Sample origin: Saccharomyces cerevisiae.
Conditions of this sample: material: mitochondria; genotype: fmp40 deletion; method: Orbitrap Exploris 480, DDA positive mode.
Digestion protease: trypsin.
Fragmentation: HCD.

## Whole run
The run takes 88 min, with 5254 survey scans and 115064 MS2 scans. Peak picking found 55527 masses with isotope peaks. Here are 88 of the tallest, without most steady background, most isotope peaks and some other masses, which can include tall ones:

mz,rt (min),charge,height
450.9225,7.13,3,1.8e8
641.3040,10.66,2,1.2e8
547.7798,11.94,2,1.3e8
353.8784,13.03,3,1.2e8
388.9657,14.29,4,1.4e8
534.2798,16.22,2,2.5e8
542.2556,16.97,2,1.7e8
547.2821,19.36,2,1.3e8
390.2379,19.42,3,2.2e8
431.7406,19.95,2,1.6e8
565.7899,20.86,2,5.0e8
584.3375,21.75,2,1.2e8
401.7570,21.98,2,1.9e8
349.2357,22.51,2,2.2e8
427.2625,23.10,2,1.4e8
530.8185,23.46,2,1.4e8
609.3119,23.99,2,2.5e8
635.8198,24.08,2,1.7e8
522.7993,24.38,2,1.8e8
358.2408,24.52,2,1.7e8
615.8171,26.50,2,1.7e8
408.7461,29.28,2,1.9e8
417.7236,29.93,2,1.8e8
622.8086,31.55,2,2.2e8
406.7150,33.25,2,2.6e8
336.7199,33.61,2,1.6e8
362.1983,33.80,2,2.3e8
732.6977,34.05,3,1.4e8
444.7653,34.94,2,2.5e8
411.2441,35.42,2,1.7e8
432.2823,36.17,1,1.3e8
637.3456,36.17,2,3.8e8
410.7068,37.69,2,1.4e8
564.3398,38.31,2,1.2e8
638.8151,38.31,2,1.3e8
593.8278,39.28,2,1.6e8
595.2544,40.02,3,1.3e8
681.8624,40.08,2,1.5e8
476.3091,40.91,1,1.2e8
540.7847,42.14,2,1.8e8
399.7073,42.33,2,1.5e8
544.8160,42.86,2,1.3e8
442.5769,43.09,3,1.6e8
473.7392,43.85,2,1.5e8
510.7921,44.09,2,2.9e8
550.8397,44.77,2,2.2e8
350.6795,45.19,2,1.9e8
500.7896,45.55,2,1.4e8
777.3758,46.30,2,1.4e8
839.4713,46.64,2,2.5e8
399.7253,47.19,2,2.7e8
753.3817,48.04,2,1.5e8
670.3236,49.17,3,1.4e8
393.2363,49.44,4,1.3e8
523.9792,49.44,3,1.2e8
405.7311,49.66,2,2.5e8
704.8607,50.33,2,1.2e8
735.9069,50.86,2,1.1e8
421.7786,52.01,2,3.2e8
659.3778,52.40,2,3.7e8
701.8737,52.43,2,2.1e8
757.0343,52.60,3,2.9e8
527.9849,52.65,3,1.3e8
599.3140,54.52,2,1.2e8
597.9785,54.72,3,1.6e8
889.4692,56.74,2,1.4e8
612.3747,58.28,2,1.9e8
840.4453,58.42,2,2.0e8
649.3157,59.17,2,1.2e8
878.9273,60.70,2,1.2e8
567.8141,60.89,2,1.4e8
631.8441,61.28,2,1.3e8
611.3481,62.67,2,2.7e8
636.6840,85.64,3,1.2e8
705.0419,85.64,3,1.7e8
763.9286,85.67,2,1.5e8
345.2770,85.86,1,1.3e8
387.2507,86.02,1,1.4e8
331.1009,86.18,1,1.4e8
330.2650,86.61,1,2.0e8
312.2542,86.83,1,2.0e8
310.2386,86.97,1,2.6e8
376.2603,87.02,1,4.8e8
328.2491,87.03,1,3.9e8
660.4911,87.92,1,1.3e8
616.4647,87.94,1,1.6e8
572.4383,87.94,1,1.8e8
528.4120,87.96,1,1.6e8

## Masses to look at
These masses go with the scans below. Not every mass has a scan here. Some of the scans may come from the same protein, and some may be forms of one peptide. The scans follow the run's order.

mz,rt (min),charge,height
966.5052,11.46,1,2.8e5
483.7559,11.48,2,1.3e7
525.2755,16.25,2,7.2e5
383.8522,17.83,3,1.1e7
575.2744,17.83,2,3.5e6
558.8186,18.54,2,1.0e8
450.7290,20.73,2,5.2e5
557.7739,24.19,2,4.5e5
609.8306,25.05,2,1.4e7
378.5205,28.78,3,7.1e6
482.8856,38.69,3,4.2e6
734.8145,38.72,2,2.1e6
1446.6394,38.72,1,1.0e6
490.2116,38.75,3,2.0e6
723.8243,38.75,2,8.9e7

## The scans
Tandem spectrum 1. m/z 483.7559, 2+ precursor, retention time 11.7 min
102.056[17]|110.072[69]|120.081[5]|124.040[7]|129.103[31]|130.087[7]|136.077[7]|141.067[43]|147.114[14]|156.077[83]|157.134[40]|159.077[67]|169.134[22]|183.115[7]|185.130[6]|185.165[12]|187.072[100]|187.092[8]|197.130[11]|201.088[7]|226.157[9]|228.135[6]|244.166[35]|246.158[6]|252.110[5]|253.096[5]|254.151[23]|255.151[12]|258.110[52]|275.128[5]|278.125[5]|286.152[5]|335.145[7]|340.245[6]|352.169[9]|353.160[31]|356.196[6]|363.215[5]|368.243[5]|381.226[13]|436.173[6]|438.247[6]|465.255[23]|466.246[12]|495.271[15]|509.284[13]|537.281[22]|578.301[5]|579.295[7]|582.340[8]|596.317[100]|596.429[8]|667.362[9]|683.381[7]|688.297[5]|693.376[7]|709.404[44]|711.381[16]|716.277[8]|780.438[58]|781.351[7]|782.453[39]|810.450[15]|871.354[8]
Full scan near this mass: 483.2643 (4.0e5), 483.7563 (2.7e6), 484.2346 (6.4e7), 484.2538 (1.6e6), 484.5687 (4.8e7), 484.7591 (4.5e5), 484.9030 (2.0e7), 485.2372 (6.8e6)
Fragment matches:
147.11  y1 +K
244.17  y2 +P
381.23  y3 +H
495.27  y4 +N
596.32  y5 +T
709.40  y6 +I
780.44  y7 +A
187.07  b2 +GE
258.11  b3 +A
129.10  y1-H2O
130.09  y1-NH3
226.16  y2-H2O
363.22  y3-H2O
578.30  y5-H2O
579.30  y5-NH3
159.08  a2
157.13  AI-CO internal
185.13  AI internal
201.09  EA internal
252.11  NH internal
335.15  TNH-H2O internal
353.16  TNH internal
466.25  ITNH internal
102.06  immonium E
110.07  immonium H
Candidate peptides:
  GEAITNHPK	0.99

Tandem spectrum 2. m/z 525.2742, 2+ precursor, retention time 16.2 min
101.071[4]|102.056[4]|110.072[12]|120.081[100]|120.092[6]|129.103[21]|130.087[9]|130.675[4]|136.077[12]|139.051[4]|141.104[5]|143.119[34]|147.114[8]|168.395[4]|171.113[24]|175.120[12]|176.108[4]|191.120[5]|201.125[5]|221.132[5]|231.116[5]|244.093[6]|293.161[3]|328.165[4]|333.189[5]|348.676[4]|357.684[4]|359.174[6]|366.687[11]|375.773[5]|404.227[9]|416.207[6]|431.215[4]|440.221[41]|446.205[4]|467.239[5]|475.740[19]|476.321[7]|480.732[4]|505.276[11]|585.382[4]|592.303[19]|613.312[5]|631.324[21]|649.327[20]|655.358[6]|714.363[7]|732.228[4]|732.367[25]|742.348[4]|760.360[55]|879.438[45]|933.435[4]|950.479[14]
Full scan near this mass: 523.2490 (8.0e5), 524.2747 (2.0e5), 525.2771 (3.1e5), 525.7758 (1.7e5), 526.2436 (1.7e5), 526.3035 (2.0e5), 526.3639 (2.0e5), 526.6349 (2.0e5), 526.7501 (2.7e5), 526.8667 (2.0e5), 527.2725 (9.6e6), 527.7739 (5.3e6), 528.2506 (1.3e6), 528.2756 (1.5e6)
Fragment matches:
175.12  y1 +R
333.19  y3 +TG
404.23  y4 +A
505.28  y5 +T
592.30  y6 +S
649.33  y7 +G
732.37  y8 +T[-18.0106]
366.69  y8^2+
879.44  y9 +F
440.22  y9^2+
950.48  y10 +A
475.74  y10^2+
171.11  b2 +VA
631.32  y7-H2O
714.36  y8-H2O
357.68  y8-H2O^2+
431.22  y9-H2O^2+
143.12  a2
231.12  FT[-18.0106] internal
359.17  AFT[-18.0106]G internal
120.08  immonium F
Candidate peptides:
  VAFT[-18.0106]GSTATGR	0.85
  none of these	0.15

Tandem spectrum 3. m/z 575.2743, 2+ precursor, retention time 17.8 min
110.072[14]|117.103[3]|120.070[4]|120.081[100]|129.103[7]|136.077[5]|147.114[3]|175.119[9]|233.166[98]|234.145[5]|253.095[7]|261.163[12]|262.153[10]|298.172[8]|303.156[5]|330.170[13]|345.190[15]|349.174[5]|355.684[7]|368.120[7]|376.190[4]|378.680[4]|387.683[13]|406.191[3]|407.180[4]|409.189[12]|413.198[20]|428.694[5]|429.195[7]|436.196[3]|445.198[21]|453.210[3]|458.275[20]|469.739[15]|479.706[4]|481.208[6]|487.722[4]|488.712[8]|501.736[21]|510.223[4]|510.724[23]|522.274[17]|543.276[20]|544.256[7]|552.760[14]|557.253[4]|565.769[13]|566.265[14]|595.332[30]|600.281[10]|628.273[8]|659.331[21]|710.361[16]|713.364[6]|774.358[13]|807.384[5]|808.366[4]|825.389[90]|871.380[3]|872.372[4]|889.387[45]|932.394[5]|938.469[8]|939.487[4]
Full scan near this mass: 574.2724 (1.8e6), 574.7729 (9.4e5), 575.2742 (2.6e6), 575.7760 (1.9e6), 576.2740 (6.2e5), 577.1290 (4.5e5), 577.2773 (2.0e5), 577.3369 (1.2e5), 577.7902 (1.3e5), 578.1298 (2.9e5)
Fragment matches:
175.12  y1 +R
262.15  y2 +S
409.19  y3 +M[+15.9949]
522.27  y4 +I
659.33  y5 +H
330.17  y5^2+
774.36  y6 +D
387.68  y6^2+
889.39  y7 +D
445.20  y7^2+
501.74  y8^2+ +I
261.16  b2 +FI
376.19  b3 +D
628.27  b5 +DH
345.19  y3-CH4SO
458.28  y4-CH4SO
595.33  y5-CH4SO
298.17  y5-CH4SO^2+
710.36  y6-CH4SO
355.68  y6-CH4SO^2+
378.68  y6-H2O^2+
825.39  y7-CH4SO
871.38  y7-H2O
872.37  y7-NH3
413.20  y7-CH4SO^2+
436.20  y7-H2O^2+
938.47  y8-CH4SO
469.74  y8-CH4SO^2+
233.17  a2
600.28  a5
543.28  precursor-CH4SO^2+
566.27  precursor-H2O^2+
253.10  DH internal
368.12  DDH internal
481.21  IDDH internal
110.07  immonium H
120.08  immonium F
Candidate peptides:
  FIDDHIM[+15.9949]SR	0.99

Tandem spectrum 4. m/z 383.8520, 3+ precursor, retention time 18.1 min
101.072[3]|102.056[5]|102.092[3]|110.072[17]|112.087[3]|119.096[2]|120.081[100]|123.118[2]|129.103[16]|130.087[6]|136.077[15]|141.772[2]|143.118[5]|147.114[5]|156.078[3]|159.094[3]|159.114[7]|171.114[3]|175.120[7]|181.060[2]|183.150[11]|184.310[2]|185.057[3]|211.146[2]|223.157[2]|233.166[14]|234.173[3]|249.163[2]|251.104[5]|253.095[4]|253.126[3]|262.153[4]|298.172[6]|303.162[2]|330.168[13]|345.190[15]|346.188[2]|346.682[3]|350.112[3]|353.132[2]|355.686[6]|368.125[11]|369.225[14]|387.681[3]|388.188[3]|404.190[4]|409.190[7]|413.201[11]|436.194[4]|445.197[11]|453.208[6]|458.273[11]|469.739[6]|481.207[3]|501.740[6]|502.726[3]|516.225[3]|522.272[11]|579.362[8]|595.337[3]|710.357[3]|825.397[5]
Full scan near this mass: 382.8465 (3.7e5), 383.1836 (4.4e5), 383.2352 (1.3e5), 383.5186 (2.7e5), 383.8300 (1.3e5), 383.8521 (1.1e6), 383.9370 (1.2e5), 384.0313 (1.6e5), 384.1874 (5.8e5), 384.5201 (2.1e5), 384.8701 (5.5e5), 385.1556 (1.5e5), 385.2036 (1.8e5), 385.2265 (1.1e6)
The same neutral mass as scan 3, at another charge and at about the same time. Recurring here: scan 3's y1, y2, y3, y4, y5^2+, y6^2+, y7^2+ and y8^2+.
Fragment matches:
175.12  y1 +R
262.15  y2 +S
409.19  y3 +M[+15.9949]
522.27  y4 +I
330.17  y5^2+ +H
387.68  y6^2+ +D
445.20  y7^2+ +D
501.74  y8^2+ +I
345.19  y3-CH4SO
458.27  y4-CH4SO
253.13  y4-NH3^2+
595.34  y5-CH4SO
298.17  y5-CH4SO^2+
710.36  y6-CH4SO
355.69  y6-CH4SO^2+
413.20  y7-CH4SO^2+
436.19  y7-H2O^2+
469.74  y8-CH4SO^2+
233.17  a2
253.10  DH internal
368.13  DDH internal
481.21  IDDH internal
110.07  immonium H
112.09  immonium R-NH3
120.08  immonium F
Candidate peptides:
  FIDDHIM[+15.9949]SR	0.99

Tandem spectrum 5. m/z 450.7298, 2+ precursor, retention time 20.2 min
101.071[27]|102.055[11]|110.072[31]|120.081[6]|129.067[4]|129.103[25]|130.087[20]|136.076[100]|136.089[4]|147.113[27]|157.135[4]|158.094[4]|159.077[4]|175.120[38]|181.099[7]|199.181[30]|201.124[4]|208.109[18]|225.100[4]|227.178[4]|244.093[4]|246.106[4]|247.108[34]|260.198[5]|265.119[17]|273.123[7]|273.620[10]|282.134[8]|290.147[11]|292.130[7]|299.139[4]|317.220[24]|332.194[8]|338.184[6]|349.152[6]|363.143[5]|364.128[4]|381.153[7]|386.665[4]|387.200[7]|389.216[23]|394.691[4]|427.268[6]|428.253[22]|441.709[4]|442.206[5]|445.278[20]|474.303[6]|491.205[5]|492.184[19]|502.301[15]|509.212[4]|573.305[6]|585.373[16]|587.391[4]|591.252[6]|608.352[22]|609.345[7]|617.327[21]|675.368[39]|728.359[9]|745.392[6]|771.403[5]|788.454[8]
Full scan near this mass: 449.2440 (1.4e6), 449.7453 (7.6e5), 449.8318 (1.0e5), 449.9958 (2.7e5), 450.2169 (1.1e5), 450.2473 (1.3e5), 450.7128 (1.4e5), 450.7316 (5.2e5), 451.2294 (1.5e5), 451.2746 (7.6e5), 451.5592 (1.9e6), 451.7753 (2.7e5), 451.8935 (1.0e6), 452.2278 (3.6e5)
Fragment matches:
147.11  y1 +K
260.20  y2 +L
317.22  y3 +G
445.28  y4 +Q
771.40  y6 +YY
129.10  y1-H2O
130.09  y1-NH3
427.27  y4-H2O
428.25  y4-NH3
102.06  a1
265.12  a2
349.15  YQG internal
101.07  immonium Q
136.08  immonium Y
Candidate peptides:
  EYYQGLK	0.99

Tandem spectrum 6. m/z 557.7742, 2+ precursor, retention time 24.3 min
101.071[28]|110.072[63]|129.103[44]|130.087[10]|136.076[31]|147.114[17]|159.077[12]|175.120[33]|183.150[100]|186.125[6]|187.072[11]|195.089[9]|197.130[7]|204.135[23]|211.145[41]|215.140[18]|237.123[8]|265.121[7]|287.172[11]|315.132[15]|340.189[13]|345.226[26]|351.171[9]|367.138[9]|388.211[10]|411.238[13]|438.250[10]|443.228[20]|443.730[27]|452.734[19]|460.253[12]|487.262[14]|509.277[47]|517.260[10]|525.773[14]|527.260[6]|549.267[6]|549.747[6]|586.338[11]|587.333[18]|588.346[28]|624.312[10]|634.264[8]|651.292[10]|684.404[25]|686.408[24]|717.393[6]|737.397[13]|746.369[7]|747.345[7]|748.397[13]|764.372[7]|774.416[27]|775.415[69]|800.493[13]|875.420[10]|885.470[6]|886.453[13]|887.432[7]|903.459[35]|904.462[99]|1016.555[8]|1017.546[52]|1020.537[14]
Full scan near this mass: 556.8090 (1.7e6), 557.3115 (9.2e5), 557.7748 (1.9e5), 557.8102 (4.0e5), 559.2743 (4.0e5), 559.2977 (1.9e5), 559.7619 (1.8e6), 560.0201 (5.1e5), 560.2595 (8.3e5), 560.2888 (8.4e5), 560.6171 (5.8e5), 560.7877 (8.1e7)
Fragment matches:
147.11  y1 +K
204.14  y2 +G
351.17  y3 +M[+15.9949]
748.40  y7
885.47  y8 +H
443.23  y8^2+
367.14  b3 +DNH
651.29  b6 +GLN
764.37  b7 +I
129.10  y1-H2O
130.09  y1-NH3
186.13  y2-H2O
287.17  y3-CH4SO
684.40  y7-CH4SO
411.24  y8-CH4SO^2+
634.26  b6-NH3
746.37  b7-H2O
747.35  b7-NH3
525.77  precursor-CH4SO^2+
549.27  precursor-NH3^2+
110.07  immonium H
Candidate peptides:
  DNHGLNIM[+15.9949]GK	0.85
  none of these	0.15

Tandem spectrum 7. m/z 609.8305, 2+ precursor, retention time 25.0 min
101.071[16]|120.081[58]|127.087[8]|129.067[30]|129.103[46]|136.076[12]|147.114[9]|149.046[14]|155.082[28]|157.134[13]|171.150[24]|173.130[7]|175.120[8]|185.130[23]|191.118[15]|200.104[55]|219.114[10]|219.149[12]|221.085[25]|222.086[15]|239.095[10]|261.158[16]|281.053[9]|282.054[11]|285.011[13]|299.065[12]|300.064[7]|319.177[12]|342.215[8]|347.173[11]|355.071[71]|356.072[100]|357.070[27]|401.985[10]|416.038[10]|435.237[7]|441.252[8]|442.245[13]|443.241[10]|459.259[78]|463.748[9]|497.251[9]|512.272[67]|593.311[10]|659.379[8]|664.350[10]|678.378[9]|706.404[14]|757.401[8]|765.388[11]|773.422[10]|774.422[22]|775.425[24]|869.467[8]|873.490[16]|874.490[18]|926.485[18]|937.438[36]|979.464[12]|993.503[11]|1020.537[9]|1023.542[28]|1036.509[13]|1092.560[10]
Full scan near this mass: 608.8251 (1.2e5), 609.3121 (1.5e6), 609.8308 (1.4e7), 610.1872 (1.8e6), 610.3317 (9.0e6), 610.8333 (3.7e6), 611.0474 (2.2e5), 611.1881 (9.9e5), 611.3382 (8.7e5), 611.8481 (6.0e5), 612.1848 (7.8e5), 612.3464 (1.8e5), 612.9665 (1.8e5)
Fragment matches:
147.11  y1 +K
261.16  y2 +N
459.26  y4 +PT
659.38  y6 +TV
773.42  y7 +N
129.07  b2 +GA
200.10  b3 +A
347.17  b4 +F
129.10  y1-H2O
441.25  y4-H2O
101.07  a2
319.18  a4
120.08  immonium F
Candidate peptides:
  GAAFVNTVPTNK	0.99

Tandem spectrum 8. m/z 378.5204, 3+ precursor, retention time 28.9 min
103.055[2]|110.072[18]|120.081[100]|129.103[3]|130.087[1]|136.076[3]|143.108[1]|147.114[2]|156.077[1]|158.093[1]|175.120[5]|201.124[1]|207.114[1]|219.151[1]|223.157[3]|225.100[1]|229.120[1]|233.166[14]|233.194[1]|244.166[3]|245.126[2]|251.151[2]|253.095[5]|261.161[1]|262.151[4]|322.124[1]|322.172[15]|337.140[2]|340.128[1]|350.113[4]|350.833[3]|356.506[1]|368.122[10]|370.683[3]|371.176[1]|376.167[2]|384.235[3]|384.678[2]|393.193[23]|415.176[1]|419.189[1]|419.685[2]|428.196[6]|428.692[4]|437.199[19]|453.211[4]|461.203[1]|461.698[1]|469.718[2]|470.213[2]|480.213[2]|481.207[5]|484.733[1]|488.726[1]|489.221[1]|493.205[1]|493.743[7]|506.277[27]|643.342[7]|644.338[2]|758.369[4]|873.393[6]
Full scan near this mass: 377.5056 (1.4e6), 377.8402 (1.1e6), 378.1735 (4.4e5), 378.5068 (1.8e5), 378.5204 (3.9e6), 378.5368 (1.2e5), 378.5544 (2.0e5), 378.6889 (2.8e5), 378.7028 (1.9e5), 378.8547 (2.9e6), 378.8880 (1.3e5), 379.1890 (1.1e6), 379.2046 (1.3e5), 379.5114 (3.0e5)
Compared with scan 3, the neutral mass is about 15.99 Da lighter. Shared peaks include that scan's b2, y1 and y2. Shifted by that mass, divided by the ion's charge: scan 3's y3 to 393.19, y4 to 506.28, y5 to 643.34, y5^2+ to 322.17, y6 to 758.37.
Fragment matches:
175.12  y1 +R
262.15  y2 +S
393.19  y3 +M
506.28  y4 +I
643.34  y5 +H
322.17  y5^2+
758.37  y6 +D
873.39  y7 +D
437.20  y7^2+
493.74  y8^2+ +I
261.16  b2 +FI
158.09  y1-NH3
245.13  y2-NH3
376.17  y3-NH3
370.68  y6-H2O^2+
428.20  y7-H2O^2+
428.69  y7-NH3^2+
484.73  y8-H2O^2+
233.17  a2
201.12  ID-CO internal
223.16  HI-CO internal
225.10  DH-CO internal
229.12  ID internal
251.15  HI internal
253.10  DH internal
368.12  DDH internal
481.21  IDDH internal
110.07  immonium H
120.08  immonium F
Candidate peptides:
  FIDDHIMSR	0.99

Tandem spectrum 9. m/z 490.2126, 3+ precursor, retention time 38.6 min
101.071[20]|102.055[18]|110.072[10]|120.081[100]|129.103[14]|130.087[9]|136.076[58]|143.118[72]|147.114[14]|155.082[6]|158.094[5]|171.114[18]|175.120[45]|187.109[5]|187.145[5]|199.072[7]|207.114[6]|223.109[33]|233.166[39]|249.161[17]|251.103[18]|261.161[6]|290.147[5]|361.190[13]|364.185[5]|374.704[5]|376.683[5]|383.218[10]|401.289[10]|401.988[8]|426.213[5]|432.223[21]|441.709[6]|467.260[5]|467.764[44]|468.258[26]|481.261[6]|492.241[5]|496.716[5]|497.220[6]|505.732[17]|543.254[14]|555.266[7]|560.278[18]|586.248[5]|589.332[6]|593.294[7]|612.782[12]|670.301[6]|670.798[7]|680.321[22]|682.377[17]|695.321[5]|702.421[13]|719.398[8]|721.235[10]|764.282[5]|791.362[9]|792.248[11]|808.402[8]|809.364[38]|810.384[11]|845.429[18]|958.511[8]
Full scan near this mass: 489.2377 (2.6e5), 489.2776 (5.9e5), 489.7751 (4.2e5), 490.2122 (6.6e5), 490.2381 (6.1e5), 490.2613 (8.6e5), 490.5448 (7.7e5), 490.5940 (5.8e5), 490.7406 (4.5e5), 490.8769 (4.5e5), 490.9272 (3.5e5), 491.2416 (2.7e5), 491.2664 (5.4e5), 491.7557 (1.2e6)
Fragment matches:
175.12  y1 +R
290.15  y2 +D
432.22  y4 +AA
560.28  y5 +Q
505.73  y9^2+
555.27  y10^2+ +V
612.78  y11^2+ +D
670.30  y12^2+ +D
158.09  y1-NH3
543.25  y5-NH3
497.22  y9-NH3^2+
721.24  b6-H2O
102.06  a1
101.07  immonium Q
670.80  y12^2+ M+1
Candidate peptides:
  EDDVEEAVQAADR, carrying a sodium ion in place of a proton (+21.982 Da) at an undetermined site	0.90

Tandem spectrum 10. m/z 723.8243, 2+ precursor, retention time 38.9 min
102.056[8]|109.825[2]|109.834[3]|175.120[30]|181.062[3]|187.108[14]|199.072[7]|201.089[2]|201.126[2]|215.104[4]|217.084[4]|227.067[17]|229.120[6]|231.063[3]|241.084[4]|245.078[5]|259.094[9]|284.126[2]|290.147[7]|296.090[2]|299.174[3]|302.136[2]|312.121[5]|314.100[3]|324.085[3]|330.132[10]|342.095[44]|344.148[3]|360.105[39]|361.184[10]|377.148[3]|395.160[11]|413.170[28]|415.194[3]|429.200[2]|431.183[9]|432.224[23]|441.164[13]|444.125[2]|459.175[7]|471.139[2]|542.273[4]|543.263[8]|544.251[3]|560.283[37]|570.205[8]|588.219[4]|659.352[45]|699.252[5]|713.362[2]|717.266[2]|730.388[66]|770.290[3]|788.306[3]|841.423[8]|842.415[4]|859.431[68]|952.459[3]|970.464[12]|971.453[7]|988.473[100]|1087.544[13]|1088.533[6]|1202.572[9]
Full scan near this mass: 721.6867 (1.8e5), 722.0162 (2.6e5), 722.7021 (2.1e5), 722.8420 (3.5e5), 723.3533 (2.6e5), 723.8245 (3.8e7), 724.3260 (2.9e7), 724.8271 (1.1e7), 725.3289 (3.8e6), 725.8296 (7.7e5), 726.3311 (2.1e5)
Against scan 9, the neutral mass is about 21.98 Da lighter. The peaks in common include scan 9's y1, y2, y4 and y5.
Fragment matches:
175.12  y1 +R
290.15  y2 +D
361.18  y3 +A
432.22  y4 +A
560.28  y5 +Q
659.35  y6 +V
730.39  y7 +A
859.43  y8 +E
988.47  y9 +E
1087.54  y10 +V
1202.57  y11 +D
245.08  b2 +ED
360.11  b3 +D
459.18  b4 +V
588.22  b5 +E
717.27  b6 +E
788.31  b7 +A
415.19  y4-NH3
542.27  y5-H2O
713.36  y7-NH3
841.42  y8-H2O
970.46  y9-H2O
971.45  y9-NH3
227.07  b2-H2O
342.10  b3-H2O
441.16  b4-H2O
570.21  b5-H2O
699.25  b6-H2O
770.29  b7-H2O
102.06  a1
217.08  a2
187.11  DV-CO internal
201.09  EA internal
201.13  VE-CO internal
215.10  DV internal
229.12  VE internal
231.06  DD internal
241.08  EE-H2O internal
259.09  EE internal
299.17  AVQ internal
330.13  DDV internal
344.15  DVE internal
429.20  VEEA internal
Candidate peptides:
  EDDVEEAVQAADR	0.99

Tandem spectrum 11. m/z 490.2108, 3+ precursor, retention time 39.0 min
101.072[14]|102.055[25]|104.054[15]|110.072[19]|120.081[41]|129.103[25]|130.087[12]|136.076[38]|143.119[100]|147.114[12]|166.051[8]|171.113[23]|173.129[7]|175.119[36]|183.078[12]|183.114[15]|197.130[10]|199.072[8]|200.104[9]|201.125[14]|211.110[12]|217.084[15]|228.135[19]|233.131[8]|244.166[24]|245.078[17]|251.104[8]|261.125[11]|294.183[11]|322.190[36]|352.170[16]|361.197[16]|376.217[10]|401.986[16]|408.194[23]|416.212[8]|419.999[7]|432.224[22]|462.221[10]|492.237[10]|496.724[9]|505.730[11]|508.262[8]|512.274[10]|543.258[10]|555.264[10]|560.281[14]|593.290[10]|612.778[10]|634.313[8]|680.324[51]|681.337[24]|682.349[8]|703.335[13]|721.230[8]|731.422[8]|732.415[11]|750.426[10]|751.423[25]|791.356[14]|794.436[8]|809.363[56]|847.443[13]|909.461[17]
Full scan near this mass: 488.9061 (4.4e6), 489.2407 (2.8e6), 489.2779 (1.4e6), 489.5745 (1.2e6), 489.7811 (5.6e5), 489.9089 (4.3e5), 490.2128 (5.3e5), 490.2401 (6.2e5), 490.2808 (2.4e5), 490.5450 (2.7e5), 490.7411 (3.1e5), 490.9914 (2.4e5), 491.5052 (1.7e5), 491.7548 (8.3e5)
Same precursor as scan 9 and at about the same time. Recurring here: that scan's y1, y4, y5, y9^2+, y10^2+ and y11^2+.
Fragment matches:
175.12  y1 +R
432.22  y4 +AAD
560.28  y5 +Q
505.73  y9^2+
555.26  y10^2+ +V
612.78  y11^2+ +D
245.08  b2 +ED
543.26  y5-NH3
496.72  y9-H2O^2+
721.23  b6-H2O
102.06  a1
217.08  a2
101.07  immonium Q
Candidate peptides:
  EDDVEEAVQAADR plus a sodium ion in place of a proton (+21.982 Da), site not determined	0.90

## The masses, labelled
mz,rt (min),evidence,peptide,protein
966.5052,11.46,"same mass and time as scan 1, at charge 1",GEAITNHPK,ALD4
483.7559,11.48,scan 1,GEAITNHPK,ALD4
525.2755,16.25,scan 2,VAFT[-18.0106]GSTATGR,ALD4
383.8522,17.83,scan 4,FIDDHIM[+15.9949]SR,MRPL3
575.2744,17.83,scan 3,FIDDHIM[+15.9949]SR,MRPL3
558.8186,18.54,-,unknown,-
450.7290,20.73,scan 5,EYYQGLK,MRPL3
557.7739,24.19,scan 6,DNHGLNIM[+15.9949]GK,MRPL3
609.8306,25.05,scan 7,GAAFVNTVPTNK,MRPL3
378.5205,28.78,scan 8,FIDDHIMSR,MRPL3
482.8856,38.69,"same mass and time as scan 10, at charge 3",EDDVEEAVQAADR,ALD4
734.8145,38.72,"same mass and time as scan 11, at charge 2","EDDVEEAVQAADR and a sodium ion in place of a proton (+21.982 Da), position not fixed by the fragments",ALD4
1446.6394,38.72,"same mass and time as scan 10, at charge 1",EDDVEEAVQAADR,ALD4
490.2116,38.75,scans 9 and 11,EDDVEEAVQAADR + a sodium ion in place of a proton (+21.982 Da) (site open),ALD4
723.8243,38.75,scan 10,EDDVEEAVQAADR,ALD4

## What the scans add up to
- Scans 1, 2, 9, 10 and 11: 3 peptides of Potassium-activated aldehyde dehydrogenase, mitochondrial (ALD4, P46367). These scans cover residues 81-93, 252-260 and 264-274 of its 519 residues.
- Scans 3, 4, 5, 6, 7 and 8: 4 peptides of Large ribosomal subunit protein mL44 (MRPL3, P36516). These scans cover residues 75-81, 137-148, 151-160 and 282-290 of its 390 residues.